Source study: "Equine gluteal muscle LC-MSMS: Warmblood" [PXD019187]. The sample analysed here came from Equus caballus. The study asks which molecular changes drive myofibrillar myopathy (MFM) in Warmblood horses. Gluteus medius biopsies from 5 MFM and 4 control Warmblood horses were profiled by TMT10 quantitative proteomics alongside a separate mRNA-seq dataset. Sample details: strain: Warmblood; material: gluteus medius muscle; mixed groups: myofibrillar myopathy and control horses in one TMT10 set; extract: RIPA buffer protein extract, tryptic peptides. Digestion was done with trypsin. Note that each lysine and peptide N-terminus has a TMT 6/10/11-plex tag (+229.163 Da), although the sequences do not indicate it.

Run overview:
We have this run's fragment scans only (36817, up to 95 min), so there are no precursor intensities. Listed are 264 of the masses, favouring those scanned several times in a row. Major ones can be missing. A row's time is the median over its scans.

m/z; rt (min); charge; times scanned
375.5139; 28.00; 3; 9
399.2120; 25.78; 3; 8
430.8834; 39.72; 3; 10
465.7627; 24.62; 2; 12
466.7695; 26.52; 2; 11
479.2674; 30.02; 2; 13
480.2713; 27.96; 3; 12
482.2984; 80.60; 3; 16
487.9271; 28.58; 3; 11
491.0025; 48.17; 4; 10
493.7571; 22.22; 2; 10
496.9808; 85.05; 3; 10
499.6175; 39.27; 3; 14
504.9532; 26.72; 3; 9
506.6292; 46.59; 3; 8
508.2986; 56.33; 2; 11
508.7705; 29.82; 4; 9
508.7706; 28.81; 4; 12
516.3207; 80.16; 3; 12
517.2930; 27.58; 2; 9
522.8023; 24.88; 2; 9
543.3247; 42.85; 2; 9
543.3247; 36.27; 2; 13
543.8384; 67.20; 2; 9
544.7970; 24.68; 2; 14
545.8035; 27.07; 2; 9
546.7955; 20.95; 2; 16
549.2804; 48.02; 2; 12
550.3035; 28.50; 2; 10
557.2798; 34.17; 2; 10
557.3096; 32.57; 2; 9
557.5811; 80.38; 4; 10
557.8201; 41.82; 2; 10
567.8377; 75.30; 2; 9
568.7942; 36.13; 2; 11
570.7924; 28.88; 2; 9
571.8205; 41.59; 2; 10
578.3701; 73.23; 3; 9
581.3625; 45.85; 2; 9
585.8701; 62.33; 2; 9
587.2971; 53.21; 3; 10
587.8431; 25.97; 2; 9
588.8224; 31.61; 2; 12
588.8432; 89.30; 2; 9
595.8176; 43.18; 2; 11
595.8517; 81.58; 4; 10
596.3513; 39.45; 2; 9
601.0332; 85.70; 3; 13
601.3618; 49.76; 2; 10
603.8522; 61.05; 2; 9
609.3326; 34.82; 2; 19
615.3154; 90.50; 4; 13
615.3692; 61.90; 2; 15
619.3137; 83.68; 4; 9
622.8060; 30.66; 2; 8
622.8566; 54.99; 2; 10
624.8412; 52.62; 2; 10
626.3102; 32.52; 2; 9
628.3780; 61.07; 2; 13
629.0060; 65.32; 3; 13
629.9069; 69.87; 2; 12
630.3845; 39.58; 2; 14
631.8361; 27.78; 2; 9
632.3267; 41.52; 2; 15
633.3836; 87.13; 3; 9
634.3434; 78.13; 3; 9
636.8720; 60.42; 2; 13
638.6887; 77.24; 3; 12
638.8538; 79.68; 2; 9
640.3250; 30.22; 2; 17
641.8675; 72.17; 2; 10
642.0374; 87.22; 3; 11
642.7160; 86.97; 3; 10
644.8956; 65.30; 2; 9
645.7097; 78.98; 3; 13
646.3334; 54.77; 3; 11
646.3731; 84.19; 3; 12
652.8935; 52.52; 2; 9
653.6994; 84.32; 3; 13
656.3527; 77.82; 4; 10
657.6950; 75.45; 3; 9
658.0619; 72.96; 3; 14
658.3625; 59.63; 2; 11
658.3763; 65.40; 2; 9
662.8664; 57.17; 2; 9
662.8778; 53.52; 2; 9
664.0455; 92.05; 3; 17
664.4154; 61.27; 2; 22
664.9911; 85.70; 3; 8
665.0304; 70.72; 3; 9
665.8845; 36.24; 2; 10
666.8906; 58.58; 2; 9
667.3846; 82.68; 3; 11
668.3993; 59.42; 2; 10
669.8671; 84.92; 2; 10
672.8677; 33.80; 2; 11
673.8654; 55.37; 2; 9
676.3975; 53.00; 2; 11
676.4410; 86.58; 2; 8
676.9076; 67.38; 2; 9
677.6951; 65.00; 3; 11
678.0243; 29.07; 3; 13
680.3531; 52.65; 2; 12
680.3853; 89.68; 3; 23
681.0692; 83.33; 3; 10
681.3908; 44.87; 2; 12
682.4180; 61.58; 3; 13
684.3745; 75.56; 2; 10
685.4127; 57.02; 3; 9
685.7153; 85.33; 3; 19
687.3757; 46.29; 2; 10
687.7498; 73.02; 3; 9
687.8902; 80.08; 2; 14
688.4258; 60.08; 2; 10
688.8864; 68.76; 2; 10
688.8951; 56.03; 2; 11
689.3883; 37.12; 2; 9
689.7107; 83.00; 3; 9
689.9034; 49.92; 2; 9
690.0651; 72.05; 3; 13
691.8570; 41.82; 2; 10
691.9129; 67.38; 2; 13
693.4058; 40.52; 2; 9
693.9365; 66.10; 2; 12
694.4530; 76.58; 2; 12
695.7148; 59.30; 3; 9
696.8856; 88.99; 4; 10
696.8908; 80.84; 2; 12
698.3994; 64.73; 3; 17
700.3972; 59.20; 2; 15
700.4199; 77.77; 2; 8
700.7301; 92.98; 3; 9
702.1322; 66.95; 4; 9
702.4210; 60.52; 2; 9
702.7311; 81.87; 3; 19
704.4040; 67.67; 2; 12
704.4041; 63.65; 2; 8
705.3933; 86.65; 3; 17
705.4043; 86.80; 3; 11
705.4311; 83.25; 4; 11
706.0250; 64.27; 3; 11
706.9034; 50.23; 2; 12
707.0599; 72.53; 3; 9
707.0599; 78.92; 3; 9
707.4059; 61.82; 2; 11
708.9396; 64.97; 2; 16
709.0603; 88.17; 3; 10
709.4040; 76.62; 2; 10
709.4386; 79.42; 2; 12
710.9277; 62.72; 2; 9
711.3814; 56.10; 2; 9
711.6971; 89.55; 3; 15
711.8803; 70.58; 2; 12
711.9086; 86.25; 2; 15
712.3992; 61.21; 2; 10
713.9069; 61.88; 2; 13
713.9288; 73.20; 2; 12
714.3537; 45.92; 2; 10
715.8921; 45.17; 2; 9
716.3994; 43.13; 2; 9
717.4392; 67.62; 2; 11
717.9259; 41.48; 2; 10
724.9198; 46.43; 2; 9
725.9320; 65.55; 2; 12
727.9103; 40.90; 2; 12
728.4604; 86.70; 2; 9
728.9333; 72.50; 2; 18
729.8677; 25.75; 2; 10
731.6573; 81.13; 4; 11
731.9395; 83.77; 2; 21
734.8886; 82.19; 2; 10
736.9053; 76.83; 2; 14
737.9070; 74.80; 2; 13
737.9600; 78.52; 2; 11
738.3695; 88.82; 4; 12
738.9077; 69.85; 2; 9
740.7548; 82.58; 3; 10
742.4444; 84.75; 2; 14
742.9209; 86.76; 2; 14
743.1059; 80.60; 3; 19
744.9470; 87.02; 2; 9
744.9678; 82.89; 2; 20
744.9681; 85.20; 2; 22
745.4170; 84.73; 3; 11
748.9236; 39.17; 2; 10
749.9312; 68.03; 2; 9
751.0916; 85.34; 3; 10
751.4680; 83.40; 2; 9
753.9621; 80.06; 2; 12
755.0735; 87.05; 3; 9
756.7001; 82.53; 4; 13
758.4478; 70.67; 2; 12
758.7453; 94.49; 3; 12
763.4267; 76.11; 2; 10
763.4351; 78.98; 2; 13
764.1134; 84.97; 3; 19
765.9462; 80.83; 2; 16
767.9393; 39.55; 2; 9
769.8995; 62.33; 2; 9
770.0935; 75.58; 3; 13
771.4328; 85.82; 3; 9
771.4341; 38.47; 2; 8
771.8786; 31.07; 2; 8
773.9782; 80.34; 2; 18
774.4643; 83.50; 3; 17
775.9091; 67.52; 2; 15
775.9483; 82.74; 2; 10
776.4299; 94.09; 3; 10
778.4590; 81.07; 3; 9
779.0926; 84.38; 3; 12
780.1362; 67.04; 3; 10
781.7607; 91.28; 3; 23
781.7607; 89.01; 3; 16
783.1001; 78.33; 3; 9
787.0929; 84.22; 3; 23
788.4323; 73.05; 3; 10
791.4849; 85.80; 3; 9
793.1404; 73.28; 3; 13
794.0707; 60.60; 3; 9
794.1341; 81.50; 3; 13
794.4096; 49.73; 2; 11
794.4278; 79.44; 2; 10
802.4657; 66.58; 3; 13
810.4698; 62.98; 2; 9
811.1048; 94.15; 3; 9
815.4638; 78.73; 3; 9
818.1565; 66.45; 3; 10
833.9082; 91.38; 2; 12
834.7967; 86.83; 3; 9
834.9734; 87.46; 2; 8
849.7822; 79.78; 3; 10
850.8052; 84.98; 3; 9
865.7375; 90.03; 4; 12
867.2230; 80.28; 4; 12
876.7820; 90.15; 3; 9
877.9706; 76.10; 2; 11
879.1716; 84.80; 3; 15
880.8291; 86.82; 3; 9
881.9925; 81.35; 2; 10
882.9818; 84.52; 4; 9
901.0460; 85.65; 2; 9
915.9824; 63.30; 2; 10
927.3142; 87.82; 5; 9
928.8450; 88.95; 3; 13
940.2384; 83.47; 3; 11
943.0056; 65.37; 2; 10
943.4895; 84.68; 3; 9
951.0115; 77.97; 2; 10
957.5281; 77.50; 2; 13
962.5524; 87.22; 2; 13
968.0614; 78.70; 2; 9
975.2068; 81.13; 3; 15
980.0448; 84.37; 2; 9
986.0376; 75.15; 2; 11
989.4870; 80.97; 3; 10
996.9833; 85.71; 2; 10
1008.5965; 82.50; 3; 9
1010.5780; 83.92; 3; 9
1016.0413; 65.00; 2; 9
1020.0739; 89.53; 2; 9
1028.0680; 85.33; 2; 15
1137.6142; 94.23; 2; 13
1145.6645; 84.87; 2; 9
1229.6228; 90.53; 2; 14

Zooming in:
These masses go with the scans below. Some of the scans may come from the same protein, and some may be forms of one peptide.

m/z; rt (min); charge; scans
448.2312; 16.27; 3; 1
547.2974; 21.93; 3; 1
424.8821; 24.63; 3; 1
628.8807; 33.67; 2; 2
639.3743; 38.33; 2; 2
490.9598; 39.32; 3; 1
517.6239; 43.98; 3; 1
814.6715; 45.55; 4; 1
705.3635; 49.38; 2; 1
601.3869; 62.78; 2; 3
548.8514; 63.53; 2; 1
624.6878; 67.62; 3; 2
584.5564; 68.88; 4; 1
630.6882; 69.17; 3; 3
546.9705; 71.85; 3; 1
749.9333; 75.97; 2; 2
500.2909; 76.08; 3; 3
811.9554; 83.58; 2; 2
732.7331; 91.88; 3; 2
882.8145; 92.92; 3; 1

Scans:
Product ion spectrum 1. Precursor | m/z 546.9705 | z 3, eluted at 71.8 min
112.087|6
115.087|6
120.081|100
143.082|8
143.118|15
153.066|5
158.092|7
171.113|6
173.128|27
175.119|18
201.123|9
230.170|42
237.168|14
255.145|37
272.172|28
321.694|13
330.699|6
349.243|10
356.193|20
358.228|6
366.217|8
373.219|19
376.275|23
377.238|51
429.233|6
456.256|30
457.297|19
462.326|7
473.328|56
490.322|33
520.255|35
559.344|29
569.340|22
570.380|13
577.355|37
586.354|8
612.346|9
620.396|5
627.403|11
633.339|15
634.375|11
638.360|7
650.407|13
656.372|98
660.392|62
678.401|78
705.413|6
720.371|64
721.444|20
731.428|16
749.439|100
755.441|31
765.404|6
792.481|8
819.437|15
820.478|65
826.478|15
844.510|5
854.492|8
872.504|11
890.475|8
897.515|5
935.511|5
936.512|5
Ions assigned:
ion	m/z
y1 +R	175.119
y2 +P	272.172
y3 +T	373.219
y4 +M(+15.99)	520.255
y5 +L	633.339
y6 +S	720.371
y7 +V	819.437
y8 +A	890.475
b1 +F	377.238
b2 +L	490.322
b3 +S	577.355
b4 +T	678.401
b5 +A	749.439
b6 +A	820.478
y1-NH3	158.092
y2-NH3	255.145
y3-NH3	356.193
y4-CH4SO	456.256
y5-CH4SO	569.340
y6-CH4SO	656.372
y7-CH4SO	755.441
y8-CH4SO	826.478
y9-CH4SO	897.515
b3-H2O	559.344
b4-H2O	660.392
b5-H2O	731.428
a1	349.243
a2	462.326
a4	650.407
a5	721.444
a6	792.481
internal-AA-CO	115.087
internal-AA	143.082
internal-AV-CO	143.118
internal-AV	171.113
internal-LS-CO	173.128
internal-LS	201.123
immonium R-NH3	112.087
immonium F	120.081
intact tag	230.170
Matches:
  FLSTAAVSLM(+15.99)TPR 99%

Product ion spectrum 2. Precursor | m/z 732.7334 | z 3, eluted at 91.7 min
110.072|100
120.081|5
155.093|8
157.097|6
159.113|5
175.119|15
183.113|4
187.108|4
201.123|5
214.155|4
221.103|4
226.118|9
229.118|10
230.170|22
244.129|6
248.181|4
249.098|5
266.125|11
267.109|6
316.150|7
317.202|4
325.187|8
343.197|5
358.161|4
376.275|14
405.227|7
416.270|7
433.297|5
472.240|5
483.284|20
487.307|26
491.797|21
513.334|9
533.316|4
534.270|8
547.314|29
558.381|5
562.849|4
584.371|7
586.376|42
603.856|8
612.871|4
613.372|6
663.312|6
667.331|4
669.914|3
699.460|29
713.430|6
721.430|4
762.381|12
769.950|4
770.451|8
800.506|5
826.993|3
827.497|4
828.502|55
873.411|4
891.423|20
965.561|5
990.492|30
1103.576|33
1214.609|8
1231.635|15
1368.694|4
Ions assigned:
ion	m/z
y1 +R	175.119
y3 +MV	405.227
y4 +E	534.270
y5 +E	663.312
y6 +V	762.381
y7 +E	891.423
y8 +V	990.492
y9 +L	1103.576
y10 +Q	1231.635
y11 +H	1368.694
b1 +S	317.202
b2 +V	416.270
b3 +A	487.307
b4 +V	586.376
b5 +L	699.460
b6 +E	828.502
b7 +H	965.561
b7++	483.284
b8++ +Q	547.314
b9++ +L	603.856
y7-H2O	873.411
y10-NH3	1214.609
a4	558.381
a6	800.506
internal-VE-CO	201.123
internal-VE	229.118
internal-EH-H2O	249.098
internal-HQ	266.125
internal-EH	267.109
internal-EVE	358.161
immonium H	110.072
intact tag	230.170
Matches:
  SVAVLEHQLVEVEEMVR 99%

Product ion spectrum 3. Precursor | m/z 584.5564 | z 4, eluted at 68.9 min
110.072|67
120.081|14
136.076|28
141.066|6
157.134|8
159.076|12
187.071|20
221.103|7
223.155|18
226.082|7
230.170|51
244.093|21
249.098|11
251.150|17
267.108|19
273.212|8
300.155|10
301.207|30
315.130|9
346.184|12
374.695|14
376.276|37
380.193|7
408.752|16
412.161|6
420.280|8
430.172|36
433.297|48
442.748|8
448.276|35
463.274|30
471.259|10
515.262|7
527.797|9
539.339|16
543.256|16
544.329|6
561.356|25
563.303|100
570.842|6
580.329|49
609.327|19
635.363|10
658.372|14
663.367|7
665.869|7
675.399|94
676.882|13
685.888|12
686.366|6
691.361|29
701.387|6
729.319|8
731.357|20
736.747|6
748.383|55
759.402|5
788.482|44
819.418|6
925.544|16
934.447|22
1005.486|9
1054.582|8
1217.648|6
Ions assigned:
ion	m/z
y6	748.383
y6++	374.695
y7 +A	819.418
y6-NH3	731.357
Matches:
  WAAGLM(+15.99)SGVVEAVALSPFER 60%
  IETMNESWNALAAPSDK 15%

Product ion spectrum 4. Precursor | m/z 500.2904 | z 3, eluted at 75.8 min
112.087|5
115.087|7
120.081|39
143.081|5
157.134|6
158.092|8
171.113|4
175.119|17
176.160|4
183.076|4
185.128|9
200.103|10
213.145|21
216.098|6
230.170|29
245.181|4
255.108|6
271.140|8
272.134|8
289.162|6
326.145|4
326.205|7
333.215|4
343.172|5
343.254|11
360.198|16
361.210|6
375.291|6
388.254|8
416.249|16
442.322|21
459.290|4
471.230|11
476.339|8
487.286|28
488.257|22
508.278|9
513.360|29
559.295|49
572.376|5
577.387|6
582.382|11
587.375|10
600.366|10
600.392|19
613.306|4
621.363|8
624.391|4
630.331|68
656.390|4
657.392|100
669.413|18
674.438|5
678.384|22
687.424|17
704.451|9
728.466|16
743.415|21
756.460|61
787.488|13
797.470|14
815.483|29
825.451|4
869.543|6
Ions assigned:
ion	m/z
y1 +R	175.119
y2 +N	289.162
y3 +A	360.198
y4 +Q	488.257
y5 +A	559.295
y6 +A	630.331
y7 +I	743.415
b1 +W	416.249
b2 +A	487.286
b3 +L	600.366
b4 +G	657.392
b5 +V	756.460
b6 +I	869.543
y1-NH3	158.092
y2-NH3	272.134
y3-NH3	343.172
y4-NH3	471.230
y6-NH3	613.306
y8-NH3	825.451
a1	388.254
a2	459.290
a3	572.376
a5	728.466
internal-AA-CO	115.087
internal-AA	143.081
internal-AL-CO	157.134
internal-LG	171.113
internal-AL	185.128
internal-AQ	200.103
internal-AAQ	271.140
immonium R-NH3	112.087
intact tag	230.170
Matches:
  WALGVIAAQANR 99%

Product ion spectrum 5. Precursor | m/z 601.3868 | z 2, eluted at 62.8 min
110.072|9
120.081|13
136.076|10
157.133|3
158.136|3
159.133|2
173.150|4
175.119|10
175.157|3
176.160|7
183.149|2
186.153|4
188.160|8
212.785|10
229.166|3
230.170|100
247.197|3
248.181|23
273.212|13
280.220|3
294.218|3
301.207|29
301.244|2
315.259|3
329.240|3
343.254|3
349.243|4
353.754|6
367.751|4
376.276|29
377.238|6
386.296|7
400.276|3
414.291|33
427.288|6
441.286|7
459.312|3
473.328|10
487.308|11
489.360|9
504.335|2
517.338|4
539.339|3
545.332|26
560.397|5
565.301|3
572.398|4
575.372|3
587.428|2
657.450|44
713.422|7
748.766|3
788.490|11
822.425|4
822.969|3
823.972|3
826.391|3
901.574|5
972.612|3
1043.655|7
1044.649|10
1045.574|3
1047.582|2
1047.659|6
Ions assigned:
ion	m/z
y1 +K	376.276
y2 +L	489.360
y3 +A	560.397
y4 +P	657.450
y5 +M	788.490
y6 +L	901.574
b1 +A	301.207
b2 +L	414.291
b3 +M	545.332
b5 +PA	713.422
a1	273.212
a2	386.296
a3	517.338
intact tag	230.170
Matches:
  ALMPALK 99%

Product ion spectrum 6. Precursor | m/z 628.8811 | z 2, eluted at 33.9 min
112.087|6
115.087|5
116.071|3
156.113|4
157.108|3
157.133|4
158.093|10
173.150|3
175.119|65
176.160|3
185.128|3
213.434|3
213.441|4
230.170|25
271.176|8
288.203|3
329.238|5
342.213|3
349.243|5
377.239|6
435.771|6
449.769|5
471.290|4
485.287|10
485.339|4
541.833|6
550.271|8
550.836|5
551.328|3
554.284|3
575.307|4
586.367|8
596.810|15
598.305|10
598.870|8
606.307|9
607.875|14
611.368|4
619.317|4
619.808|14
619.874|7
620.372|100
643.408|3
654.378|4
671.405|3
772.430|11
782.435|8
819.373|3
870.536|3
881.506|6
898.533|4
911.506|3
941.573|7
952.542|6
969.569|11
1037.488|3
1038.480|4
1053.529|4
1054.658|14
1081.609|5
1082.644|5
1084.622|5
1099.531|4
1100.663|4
Ions assigned:
ion	m/z
y1 +R	175.119
y2 +L	288.203
y6	586.367
y8 +GE	772.430
b1 +V	329.238
b2 +R	485.339
b4 +GE	671.405
b7 +AGV	898.533
b7++	449.769
b8 +A	969.569
b8++	485.287
b9 +L	1082.644
b9++	541.833
y1-H2O	157.108
y1-NH3	158.093
y2-NH3	271.176
y3-NH3	342.213
y9-NH3	911.506
b4-NH3	654.378
b6-NH3	782.435
b7-NH3	881.506
b8-NH3	952.542
a4	643.408
a7	870.536
a8	941.573
a9	1054.658
p-H2O++	619.874
p-NH3++	620.372
internal-AL-CO	157.133
internal-AL	185.128
immonium R-NH3	112.087
intact tag	230.170
Matches:
  VRGEAGVALR 99%

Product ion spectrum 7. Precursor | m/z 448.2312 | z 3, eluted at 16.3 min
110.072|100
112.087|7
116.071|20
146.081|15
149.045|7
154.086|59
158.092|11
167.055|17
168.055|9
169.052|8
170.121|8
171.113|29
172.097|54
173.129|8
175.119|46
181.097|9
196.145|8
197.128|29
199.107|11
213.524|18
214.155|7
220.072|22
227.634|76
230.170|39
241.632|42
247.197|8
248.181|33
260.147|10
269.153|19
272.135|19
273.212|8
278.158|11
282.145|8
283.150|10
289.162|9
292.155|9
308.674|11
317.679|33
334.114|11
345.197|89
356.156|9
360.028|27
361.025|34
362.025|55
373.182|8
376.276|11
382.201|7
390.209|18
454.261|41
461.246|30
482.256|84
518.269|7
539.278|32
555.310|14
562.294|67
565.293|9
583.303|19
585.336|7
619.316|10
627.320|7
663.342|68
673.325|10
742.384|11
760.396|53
Ions assigned:
ion	m/z
y1 +R	175.119
y2 +N	289.162
y3 +T	390.209
y4 +A	461.246
y5 +T	562.294
y6 +T	663.342
y7 +P	760.396
b1 +D	345.197
b2 +H	482.256
b2++	241.632
b3 +T	583.303
b3++	292.155
y1-NH3	158.092
y2-NH3	272.135
y3-NH3	373.182
y7-H2O	742.384
b3-H2O	565.293
b3-H2O++	283.150
b5-H2O++	382.201
a2	454.261
a3	555.310
internal-TP-CO	171.113
internal-TP-H2O	181.097
internal-TP	199.107
immonium H	110.072
immonium R-NH3	112.087
intact tag	230.170
Matches:
  DHTPTTATNR 99%

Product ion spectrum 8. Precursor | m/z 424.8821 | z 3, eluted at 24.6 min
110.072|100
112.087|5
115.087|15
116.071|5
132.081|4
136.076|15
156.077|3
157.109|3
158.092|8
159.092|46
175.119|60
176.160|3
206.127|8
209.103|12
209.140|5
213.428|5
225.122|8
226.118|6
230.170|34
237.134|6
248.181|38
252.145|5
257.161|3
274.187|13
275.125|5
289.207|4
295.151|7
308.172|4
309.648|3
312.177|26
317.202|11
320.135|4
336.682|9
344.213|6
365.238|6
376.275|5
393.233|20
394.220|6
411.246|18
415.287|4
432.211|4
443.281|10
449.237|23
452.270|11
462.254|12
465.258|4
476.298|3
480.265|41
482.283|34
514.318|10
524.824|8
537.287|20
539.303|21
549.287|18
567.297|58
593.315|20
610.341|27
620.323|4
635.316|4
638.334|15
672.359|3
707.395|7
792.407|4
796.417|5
Ions assigned:
ion	m/z
y1 +R	175.119
y2 +H	312.177
y3 +H	449.237
y3++	225.122
y4 +W	635.316
b1 +S	317.202
b2 +Y	480.265
b3 +G	537.287
b4 +T	638.334
y1-H2O	157.109
y1-NH3	158.092
y2-NH3	295.151
y3-NH3	432.211
y4-NH3++	309.648
b2-H2O	462.254
b4-H2O	620.323
a1	289.207
a2	452.270
internal-HH	275.125
immonium H	110.072
immonium R-NH3	112.087
immonium Y	136.076
immonium W	159.092
intact tag	230.170
Matches:
  SYGTWHHR 99%
Probable co-eluting peptide: YSSPQAHVR, 3+, precursor 425.23. Ions: y2 274.187, y3 411.246, y4 482.283, b3 567.297, y5 610.341, y6 707.395, b5 792.407

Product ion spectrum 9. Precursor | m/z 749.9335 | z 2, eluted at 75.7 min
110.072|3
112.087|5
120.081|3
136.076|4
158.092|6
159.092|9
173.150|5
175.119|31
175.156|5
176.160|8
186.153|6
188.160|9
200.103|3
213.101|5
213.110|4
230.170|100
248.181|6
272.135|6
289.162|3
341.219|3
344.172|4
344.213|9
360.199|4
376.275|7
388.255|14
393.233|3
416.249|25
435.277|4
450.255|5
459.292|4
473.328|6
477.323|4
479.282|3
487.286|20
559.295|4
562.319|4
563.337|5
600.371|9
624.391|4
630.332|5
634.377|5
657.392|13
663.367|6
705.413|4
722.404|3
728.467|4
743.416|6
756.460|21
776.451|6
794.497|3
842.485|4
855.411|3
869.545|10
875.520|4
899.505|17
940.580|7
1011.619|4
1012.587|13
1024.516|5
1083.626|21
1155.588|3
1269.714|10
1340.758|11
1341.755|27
Same neutral mass as scan 4, at another charge and at about the same time. Recurring here: scan 4's b5, b6, y1, y2, y3, y5, y6 and y7.
Ions assigned:
ion	m/z
y1 +R	175.119
y2 +N	289.162
y3 +A	360.199
y5 +AQ	559.295
y6 +A	630.332
y7 +I	743.416
y8 +V	842.485
y9 +G	899.505
y9++	450.255
y10 +L	1012.587
y11 +A	1083.626
b1 +W	416.249
b2 +A	487.286
b3 +L	600.371
b4 +G	657.392
b5 +V	756.460
b6 +I	869.545
b7 +A	940.580
b8 +A	1011.619
y1-NH3	158.092
y2-NH3	272.135
a1	388.255
a2	459.292
a5	728.467
internal-AQ	200.103
internal-ALGV	341.219
immonium R-NH3	112.087
immonium W	159.092
intact tag	230.170
Matches:
  WALGVIAAQANR 99%

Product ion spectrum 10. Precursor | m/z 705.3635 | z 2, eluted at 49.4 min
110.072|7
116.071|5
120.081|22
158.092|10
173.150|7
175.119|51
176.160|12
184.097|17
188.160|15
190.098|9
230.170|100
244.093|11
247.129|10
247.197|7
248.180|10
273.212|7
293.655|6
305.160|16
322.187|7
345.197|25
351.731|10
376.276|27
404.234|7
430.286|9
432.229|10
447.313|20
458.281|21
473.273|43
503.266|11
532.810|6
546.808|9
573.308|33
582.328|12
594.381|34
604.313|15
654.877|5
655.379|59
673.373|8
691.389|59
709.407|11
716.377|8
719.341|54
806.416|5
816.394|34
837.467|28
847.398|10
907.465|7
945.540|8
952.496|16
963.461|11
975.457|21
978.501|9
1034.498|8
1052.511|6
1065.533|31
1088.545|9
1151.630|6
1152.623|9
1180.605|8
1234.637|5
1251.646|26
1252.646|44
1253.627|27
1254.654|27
Ions assigned:
ion	m/z
y1 +R	175.119
y2 +F	322.187
y5 +QQL	691.389
y6 +D	806.416
y7 +T	907.465
y8 +A	978.501
y9 +S	1065.533
b1 +D	345.197
b2 +S	432.229
b3 +A	503.266
b4 +T	604.313
b5 +D	719.341
b6 +Q	847.398
b7 +Q	975.457
b8 +L	1088.545
y1-NH3	158.092
y2-NH3	305.160
a2	404.234
immonium F	120.081
intact tag	230.170
Matches:
  DSATDQQLFR 99%

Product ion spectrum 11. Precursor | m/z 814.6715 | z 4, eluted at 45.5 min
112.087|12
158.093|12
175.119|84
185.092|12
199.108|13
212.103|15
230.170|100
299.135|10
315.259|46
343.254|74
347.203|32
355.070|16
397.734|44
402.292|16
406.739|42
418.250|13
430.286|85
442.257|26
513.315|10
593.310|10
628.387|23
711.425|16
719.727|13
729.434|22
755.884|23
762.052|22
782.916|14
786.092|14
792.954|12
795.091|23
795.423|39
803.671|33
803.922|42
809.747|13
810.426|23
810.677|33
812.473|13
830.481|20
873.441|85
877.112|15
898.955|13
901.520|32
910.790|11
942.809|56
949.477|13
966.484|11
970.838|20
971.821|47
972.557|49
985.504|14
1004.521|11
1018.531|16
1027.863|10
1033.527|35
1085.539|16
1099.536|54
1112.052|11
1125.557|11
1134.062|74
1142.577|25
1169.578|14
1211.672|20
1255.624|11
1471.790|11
Ions assigned:
ion	m/z
y1 +R	175.119
y3 +TA	347.203
y8	873.441
y10 +PE	1099.536
y14++	755.884
y21++	1142.577
y21+++	762.052
y27+++	942.809
y28+++ +S	971.821
b1 +L	343.254
b2 +S	430.286
b4 +PT	628.387
b5 +T	729.434
b6 +T	830.481
b7 +A	901.520
b8 +A	972.557
b19+++	719.727
b21+++ +PE	795.091
b28+++	1027.863
y1-NH3	158.093
y16-NH3++	898.955
y17-NH3++	949.477
y20-NH3++	1085.539
y21-NH3++	1134.062
y22-NH3++	1169.578
b5-H2O	711.425
b6-H2O	812.473
a1	315.259
a2	402.292
p-NH3++++	810.426
internal-SP	185.092
internal-PT	199.108
internal-PN	212.103
internal-PNS	299.135
immonium R-NH3	112.087
intact tag	230.170
b21+++ isotope	795.423
p-NH3++++ isotope	810.677
Matches:
  LSPTTTAAPNSATFRPTGRPEPATQETAR 90%

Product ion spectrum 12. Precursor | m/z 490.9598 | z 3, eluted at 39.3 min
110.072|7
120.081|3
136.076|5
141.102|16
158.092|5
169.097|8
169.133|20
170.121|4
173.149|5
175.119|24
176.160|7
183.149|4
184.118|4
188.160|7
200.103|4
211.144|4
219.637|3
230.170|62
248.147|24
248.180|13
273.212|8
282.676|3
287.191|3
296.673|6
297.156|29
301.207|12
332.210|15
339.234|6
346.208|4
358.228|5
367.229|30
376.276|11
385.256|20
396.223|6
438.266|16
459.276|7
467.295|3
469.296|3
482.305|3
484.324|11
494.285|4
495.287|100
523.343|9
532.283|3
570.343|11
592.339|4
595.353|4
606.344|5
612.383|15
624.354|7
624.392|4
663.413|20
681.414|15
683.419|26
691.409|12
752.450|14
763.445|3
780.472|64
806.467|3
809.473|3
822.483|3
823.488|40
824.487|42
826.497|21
Ions assigned:
ion	m/z
y1 +R	175.119
y3 +PL	385.256
y4 +V	484.324
y5 +Q	612.383
y6 +A	683.419
y7 +P	780.472
b1 +H	367.229
b1++	184.118
b2 +A	438.266
b2++	219.637
b3 +G	495.287
b3++	248.147
b4 +P	592.339
b4++	296.673
b5 +V	691.409
b5++	346.208
b8++ +PAQ	494.285
y1-NH3	158.092
y5-NH3	595.353
y7-NH3	763.445
a1	339.234
a3	467.295
a5	663.413
internal-PA-CO	141.102
internal-PA	169.097
internal-PL-CO	183.149
internal-AQ	200.103
internal-PL	211.144
internal-PAQ	297.156
internal-VPAQ	396.223
immonium H	110.072
intact tag	230.170
Matches:
  HAGPVPAQVPLR 99%

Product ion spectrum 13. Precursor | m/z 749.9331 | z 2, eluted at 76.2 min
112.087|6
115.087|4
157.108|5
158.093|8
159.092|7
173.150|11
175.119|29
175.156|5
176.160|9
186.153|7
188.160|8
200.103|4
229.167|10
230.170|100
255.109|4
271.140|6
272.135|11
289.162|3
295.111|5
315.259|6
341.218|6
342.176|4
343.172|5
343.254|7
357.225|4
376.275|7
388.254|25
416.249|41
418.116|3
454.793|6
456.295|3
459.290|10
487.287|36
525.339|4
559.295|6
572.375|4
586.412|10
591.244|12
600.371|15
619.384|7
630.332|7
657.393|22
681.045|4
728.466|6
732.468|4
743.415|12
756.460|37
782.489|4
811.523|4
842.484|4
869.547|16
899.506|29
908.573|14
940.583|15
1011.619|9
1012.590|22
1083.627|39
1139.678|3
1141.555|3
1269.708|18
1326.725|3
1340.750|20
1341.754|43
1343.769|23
The same precursor as scan 9. Shared peaks include scan 9's y2, y5, y6, y7, y8, y9, y10 and y11.
Ions assigned:
ion	m/z
y1 +R	175.119
y2 +N	289.162
y5 +AQA	559.295
y6 +A	630.332
y7 +I	743.415
y8 +V	842.484
y9 +G	899.506
y10 +L	1012.590
y11 +A	1083.627
b1 +W	416.249
b2 +A	487.287
b3 +L	600.371
b4 +G	657.393
b5 +V	756.460
b6 +I	869.547
b7 +A	940.583
b8 +A	1011.619
b9 +Q	1139.678
y1-H2O	157.108
y1-NH3	158.093
y2-NH3	272.135
y3-NH3	343.172
a1	388.254
a2	459.290
a3	572.375
a5	728.466
internal-AQ	200.103
internal-AAQ	271.140
internal-ALGV	341.218
internal-AAQA	342.176
immonium R-NH3	112.087
immonium W	159.092
intact tag	230.170
Matches:
  WALGVIAAQANR 99%

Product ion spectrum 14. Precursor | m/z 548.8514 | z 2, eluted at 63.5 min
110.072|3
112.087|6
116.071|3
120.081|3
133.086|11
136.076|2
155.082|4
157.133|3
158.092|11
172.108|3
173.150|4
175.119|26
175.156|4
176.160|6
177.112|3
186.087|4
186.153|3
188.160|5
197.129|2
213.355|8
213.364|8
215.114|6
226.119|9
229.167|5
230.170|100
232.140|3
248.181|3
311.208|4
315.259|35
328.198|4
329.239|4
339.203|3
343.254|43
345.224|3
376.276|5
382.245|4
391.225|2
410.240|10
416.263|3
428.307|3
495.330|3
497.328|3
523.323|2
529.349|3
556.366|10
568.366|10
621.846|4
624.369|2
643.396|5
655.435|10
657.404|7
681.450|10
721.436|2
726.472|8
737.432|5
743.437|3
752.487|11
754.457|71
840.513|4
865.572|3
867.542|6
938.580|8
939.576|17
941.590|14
Ions assigned:
ion	m/z
y1 +R	175.119
y2 +G	232.140
y3 +L	345.224
y4 +A	416.263
y5 +L	529.349
y7 +GA	657.404
y8 +P	754.457
b1 +L	343.254
b3 +PG	497.328
b4 +A	568.366
b5 +L	681.450
b6 +A	752.487
b7 +L	865.572
y1-NH3	158.092
y2-NH3	215.114
y3-NH3	328.198
y8-NH3	737.432
a1	315.259
internal-PG	155.082
internal-PGA	226.119
internal-PGAL	339.203
internal-PGALA	410.240
internal-PGALAL	523.323
immonium R-NH3	112.087
intact tag	230.170
Matches:
  LPGALALGR 99%

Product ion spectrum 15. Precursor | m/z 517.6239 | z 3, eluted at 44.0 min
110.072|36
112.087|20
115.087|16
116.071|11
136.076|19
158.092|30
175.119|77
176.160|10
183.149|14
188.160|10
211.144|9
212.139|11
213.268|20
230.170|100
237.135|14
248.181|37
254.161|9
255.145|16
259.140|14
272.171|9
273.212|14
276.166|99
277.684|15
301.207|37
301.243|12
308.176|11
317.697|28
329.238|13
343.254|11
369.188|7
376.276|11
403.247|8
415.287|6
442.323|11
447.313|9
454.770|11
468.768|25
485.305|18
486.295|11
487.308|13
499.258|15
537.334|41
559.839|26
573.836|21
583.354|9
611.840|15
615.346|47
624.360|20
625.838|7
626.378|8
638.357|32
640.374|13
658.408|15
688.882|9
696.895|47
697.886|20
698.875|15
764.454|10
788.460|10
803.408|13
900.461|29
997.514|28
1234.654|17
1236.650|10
Ions assigned:
ion	m/z
y1 +R	175.119
y2 +T	276.166
y5 +PLE	615.346
y5++	308.176
y7 +GM	803.408
y8 +P	900.461
y9 +P	997.514
y9++	499.258
y11++ +PR	625.838
b1 +A	301.207
b3++ +PR	277.684
b6++ +PPG	403.247
b7++ +M	468.768
b9++ +PL	573.836
b10++ +E	638.357
b11++ +T	688.882
y1-NH3	158.092
y2-NH3	259.140
b3-NH3	537.334
b4-NH3++	317.697
b6-NH3	788.460
a1	273.212
internal-PL-CO	183.149
internal-PL	211.144
internal-PR	254.161
immonium R-NH3	112.087
intact tag	230.170
Matches:
  APRPPGMPLETR 99%

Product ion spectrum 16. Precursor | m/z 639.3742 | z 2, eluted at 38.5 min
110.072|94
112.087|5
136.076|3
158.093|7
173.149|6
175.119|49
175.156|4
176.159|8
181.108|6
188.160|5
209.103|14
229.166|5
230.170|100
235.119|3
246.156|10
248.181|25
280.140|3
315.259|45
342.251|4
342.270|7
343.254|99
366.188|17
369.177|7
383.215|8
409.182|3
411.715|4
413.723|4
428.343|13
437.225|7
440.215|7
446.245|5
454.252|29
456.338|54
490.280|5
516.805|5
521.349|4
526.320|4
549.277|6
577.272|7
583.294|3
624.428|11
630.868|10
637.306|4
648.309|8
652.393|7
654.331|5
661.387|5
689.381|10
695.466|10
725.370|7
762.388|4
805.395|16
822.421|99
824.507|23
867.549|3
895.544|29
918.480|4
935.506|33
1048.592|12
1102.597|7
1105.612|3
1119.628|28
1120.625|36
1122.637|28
Ions assigned:
ion	m/z
y1 +R	175.119
y2 +A	246.156
y3 +H	383.215
y4 +A	454.252
y5 +E	583.294
y6 +A	654.331
y7 +A	725.370
y8 +P	822.421
y8++	411.715
y9 +L	935.506
b1 +L	343.254
b2 +L	456.338
b4 +PA	624.428
b5 +A	695.466
b6 +E	824.507
b7 +A	895.544
b8++ +H	516.805
y1-NH3	158.093
y3-NH3	366.188
y4-NH3	437.225
y6-NH3	637.306
y8-NH3	805.395
y9-NH3	918.480
a1	315.259
a2	428.343
a7	867.549
p-NH3++	630.868
internal-AH-CO	181.108
internal-AH	209.103
internal-AHA	280.140
internal-PAAE	369.177
internal-AEAH	409.182
internal-PAAEA	440.215
internal-PAAEAH	577.272
immonium H	110.072
immonium R-NH3	112.087
intact tag	230.170
Matches:
  LLPAAEAHAR 99%

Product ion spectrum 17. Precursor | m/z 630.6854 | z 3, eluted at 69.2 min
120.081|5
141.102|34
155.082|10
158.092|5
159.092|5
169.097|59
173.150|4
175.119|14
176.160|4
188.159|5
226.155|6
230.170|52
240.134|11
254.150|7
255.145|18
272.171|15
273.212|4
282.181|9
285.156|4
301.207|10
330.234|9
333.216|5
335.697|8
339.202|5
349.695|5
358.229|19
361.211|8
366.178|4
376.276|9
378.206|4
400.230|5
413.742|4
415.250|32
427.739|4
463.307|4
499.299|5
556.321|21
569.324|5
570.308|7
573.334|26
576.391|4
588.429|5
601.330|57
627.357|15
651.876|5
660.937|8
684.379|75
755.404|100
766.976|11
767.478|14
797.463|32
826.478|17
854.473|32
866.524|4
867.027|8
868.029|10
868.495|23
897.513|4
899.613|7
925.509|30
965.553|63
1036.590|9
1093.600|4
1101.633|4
Ions assigned:
ion	m/z
y1 +R	175.119
y2 +P	272.171
y3 +Q	400.230
y4 +V	499.299
y5 +G	556.321
y6 +A	627.357
y7 +G	684.379
y8 +L	797.463
y9 +A	868.495
y10 +P	965.553
y11 +A	1036.590
b1 +A	301.207
b2 +N	415.250
b3 +W	601.330
b5 +PG	755.404
b6 +V	854.473
b7 +A	925.509
b9 +PA	1093.600
y1-NH3	158.092
y2-NH3	255.145
a1	273.212
a3	573.334
a6	826.478
a7	897.513
internal-AP-CO	141.102
internal-PG	155.082
internal-AP	169.097
internal-APA	240.134
internal-PGV	254.150
internal-PAL	282.181
internal-GVQ	285.156
internal-VAPA	339.202
immonium W	159.092
intact tag	230.170
Matches:
  ANWPGVAPALGAGVQPR 99%

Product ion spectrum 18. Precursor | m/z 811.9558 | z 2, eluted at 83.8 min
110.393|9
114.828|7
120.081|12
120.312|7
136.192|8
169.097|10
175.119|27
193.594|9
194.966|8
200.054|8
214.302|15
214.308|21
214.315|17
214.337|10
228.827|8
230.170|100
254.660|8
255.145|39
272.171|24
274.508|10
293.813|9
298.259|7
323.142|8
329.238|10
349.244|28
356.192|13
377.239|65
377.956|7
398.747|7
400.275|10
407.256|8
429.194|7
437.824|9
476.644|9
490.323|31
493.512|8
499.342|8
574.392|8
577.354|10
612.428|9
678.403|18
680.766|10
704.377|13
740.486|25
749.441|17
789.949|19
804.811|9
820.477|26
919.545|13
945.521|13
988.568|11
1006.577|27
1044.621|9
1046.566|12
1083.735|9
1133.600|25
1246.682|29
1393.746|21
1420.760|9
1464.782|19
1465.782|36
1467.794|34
Against scan 1, the neutral mass is about 15.99 Da lighter. The peaks in common include that scan's b1, b2, b3, b4, b5, b6, y1 and y2. Moved by the same mass: scan 1's y6 to 704.377.
Ions assigned:
ion	m/z
y1 +R	175.119
y2 +P	272.171
y6	704.377
y9 +AAV	945.521
y10 +T	1046.566
y11 +S	1133.600
y12 +L	1246.682
b1 +F	377.239
b2 +L	490.323
b3 +S	577.354
b4 +T	678.403
b5 +A	749.441
b6 +A	820.477
b7 +V	919.545
b8 +S	1006.577
y2-NH3	255.145
y3-NH3	356.192
b8-H2O	988.568
a1	349.244
immonium F	120.081
intact tag	230.170
Matches:
  FLSTAAVSLMTPR 99%

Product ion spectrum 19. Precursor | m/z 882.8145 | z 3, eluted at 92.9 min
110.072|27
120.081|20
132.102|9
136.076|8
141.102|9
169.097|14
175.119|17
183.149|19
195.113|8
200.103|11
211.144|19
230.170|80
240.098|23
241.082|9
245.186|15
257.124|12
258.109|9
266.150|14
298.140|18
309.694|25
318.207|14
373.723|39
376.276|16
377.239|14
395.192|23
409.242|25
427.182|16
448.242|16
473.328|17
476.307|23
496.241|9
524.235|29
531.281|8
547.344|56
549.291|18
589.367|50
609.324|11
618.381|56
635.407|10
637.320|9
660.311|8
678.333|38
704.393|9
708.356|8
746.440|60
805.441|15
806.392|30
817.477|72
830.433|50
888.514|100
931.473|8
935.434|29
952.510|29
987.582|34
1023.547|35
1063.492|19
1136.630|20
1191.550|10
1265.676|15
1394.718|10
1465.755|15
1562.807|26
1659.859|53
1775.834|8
Ions assigned:
ion	m/z
y1 +R	175.119
y5	589.367
y6 +D	704.393
y7 +T	805.441
y8 +F	952.510
y9 +A	1023.547
y10 +L	1136.630
y11 +E	1265.676
y12 +E	1394.718
y13 +A	1465.755
y14 +P	1562.807
y15 +P	1659.859
y15++	830.433
b1 +F	377.239
b2 +V	476.307
b3 +A	547.344
b4 +A	618.381
b5 +Q	746.440
b6 +A	817.477
b7 +A	888.514
b8 +V	987.582
internal-PA-CO	141.102
internal-PA	169.097
internal-PP	195.113
internal-AQ	200.103
internal-PPA	266.150
internal-PAE	298.140
internal-PPAE	395.192
internal-PAEE	427.182
internal-PPAEE	524.235
internal-PPAEEL	637.320
immonium F	120.081
intact tag	230.170
Matches:
  FVAAQAAVPPAEELAFTDSLITR 99%

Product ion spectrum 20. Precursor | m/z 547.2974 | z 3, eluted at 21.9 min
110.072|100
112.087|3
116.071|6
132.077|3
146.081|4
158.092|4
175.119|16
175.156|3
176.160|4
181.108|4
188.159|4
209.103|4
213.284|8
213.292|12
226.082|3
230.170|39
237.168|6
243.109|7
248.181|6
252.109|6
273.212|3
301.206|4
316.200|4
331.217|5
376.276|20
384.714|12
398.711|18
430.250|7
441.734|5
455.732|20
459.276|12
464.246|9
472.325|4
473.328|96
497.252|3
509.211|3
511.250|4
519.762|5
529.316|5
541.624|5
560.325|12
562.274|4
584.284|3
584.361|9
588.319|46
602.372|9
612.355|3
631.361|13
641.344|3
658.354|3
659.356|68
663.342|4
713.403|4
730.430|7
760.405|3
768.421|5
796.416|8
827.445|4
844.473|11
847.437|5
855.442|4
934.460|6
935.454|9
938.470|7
Ions assigned:
ion	m/z
y1 +K	376.276
y2 +P	473.328
y2++	237.168
y3 +E	602.372
y4 +Q	730.430
y5 +N	844.473
b1 +T	331.217
b2 +Q	459.276
b3 +E	588.319
b4 +A	659.356
b5 +H	796.416
b5++	398.711
b6++ +N	455.732
b7++ +Q	519.762
b8++ +E	584.284
y3-H2O	584.361
y4-NH3	713.403
y5-NH3	827.445
b4-H2O	641.344
b7-NH3++	511.250
a3	560.325
a4	631.361
a5	768.421
p-NH3+++	541.624
internal-AH-CO	181.108
internal-AH	209.103
internal-NQ	243.109
internal-HN	252.109
internal-HNQE	509.211
immonium H	110.072
intact tag	230.170
Matches:
  TQEAHNQEPK 99%
Probable co-eluting peptide: AEVSSGSAR, 2+, precursor 546.80. Ions: y1 175.119, b2 430.250, b3 529.316, y7 663.342, b6 760.405, b7 847.437

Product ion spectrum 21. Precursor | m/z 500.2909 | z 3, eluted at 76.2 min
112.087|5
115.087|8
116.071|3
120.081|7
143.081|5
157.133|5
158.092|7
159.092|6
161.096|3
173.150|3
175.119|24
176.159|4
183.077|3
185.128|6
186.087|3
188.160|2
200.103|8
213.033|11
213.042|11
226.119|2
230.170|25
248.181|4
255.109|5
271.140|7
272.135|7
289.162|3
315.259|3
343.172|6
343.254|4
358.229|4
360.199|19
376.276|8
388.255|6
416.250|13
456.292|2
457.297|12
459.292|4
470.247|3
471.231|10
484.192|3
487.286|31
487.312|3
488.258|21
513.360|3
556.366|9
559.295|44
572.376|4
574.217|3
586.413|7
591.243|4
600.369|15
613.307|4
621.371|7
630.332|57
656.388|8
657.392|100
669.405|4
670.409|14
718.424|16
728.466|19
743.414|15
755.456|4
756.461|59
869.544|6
Same neutral mass as scan 13, in a different charge state and at about the same time. Shared peaks include scan 13's b4, b5, b6, y1, y2, y5, y6 and y7.
Ions assigned:
ion	m/z
y1 +R	175.119
y2 +N	289.162
y3 +A	360.199
y4 +Q	488.258
y5 +A	559.295
y6 +A	630.332
y7 +I	743.414
b1 +W	416.250
b2 +A	487.286
b3 +L	600.369
b4 +G	657.392
b5 +V	756.461
b6 +I	869.544
y1-NH3	158.092
y2-NH3	272.135
y3-NH3	343.172
y4-H2O	470.247
y4-NH3	471.231
y6-NH3	613.307
a1	388.255
a2	459.292
a3	572.376
a5	728.466
internal-AA-CO	115.087
internal-AA	143.081
internal-AL-CO	157.133
internal-AL	185.128
internal-AN	186.087
internal-AQ	200.103
internal-AAQ	271.140
immonium R-NH3	112.087
immonium W	159.092
intact tag	230.170
Matches:
  WALGVIAAQANR 99%

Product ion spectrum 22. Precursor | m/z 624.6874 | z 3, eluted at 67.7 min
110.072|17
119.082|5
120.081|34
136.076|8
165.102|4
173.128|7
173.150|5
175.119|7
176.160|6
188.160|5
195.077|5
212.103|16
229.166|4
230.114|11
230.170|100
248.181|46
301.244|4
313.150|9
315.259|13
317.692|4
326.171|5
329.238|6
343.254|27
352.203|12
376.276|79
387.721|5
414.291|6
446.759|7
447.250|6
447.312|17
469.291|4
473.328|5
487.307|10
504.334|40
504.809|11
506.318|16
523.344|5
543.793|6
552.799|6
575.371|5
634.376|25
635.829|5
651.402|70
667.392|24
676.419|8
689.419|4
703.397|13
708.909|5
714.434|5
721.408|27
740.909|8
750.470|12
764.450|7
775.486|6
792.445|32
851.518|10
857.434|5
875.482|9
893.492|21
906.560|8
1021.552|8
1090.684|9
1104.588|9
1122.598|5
Ions assigned:
ion	m/z
y1 +K	376.276
y2 +Q	504.334
y3 +F	651.402
y4 +V	750.470
y5 +T	851.518
b1 +L	343.254
b2 +Y	506.318
b3 +Q	634.376
b4 +S	721.408
b5 +A	792.445
b6 +T	893.492
b7 +Q	1021.552
b8 +T	1122.598
y2-NH3	487.307
y3-NH3++	317.692
b4-H2O	703.397
b6-H2O	875.482
b8-H2O	1104.588
a1	315.259
a5	764.450
internal-TQ-H2O	212.103
internal-TQ	230.114
immonium F	120.081
immonium Y	136.076
intact tag	230.170
Matches:
  LYQSATQTVFQK 99%

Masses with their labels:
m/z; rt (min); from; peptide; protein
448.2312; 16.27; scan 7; DHTPTTATNR; RNF123
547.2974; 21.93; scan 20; TQEAHNQEPK; PROB1
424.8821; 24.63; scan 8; SYGTWHHR; RABGGTA
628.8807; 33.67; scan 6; VRGEAGVALR; TRIM72
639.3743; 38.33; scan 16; LLPAAEAHAR; TRIM72
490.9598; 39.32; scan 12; HAGPVPAQVPLR; EHBP1L1
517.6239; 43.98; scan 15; APRPPGMPLETR; EHBP1L1
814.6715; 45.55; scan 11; LSPTTTAAPNSATFRPTGRPEPATQETAR; PROB1
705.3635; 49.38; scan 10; DSATDQQLFR; RABGGTA
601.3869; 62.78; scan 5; ALMPALK; TRIM72
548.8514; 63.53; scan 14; LPGALALGR; PROB1
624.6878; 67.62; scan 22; LYQSATQTVFQK; RABGGTA
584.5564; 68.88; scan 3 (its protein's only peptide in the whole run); WAAGLM(+15.99)SGVVEAVALSPFER (uncertain); SLC25A53, if the peptide is right (rests on one peptide)
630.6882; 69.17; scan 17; ANWPGVAPALGAGVQPR; PROB1
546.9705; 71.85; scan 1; FLSTAAVSLM(+15.99)TPR; RNF123
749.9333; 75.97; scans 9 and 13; WALGVIAAQANR; TRIM72
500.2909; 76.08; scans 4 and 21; WALGVIAAQANR; TRIM72
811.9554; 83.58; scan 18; FLSTAAVSLMTPR; RNF123
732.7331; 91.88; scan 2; SVAVLEHQLVEVEEMVR; TRIM72
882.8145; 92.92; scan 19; FVAAQAAVPPAEELAFTDSLITR; RABGGTA

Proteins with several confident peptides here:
- Scans 1, 7 and 18: 2 peptides of E3 ubiquitin-protein ligase RNF123 (RNF123, F6TXP6). These scans cover residues 47-56 and 708-720 of its 1338 residues.
- Scans 2, 4, 5, 6, 9, 13, 16 and 21: 5 peptides of Tripartite motif-containing protein 72 (TRIM72, A0A9L0RXQ7). These scans cover residues 119-128, 150-166, 197-206, 283-289 and 357-368 of its 531 residues.
- Scans 8, 10, 19 and 22: 4 peptides of Geranylgeranyl transferase type-2 subunit alpha (RABGGTA, F6WEB8). These scans cover residues 27-38, 106-113, 151-173 and 342-351 of its 574 residues.
- Scans 11, 14, 17 and 20: 4 peptides of Proline rich basic protein 1 (PROB1, F6PI64). These scans cover residues 54-70, 255-283, 347-356 and 736-744 of its 1019 residues.
- Scans 12 and 15: 2 peptides of EH domain binding protein 1 like 1 (EHBP1L1, A0A9L0RIP8). These scans cover residues 123-134 and 290-301 of its 1670 residues.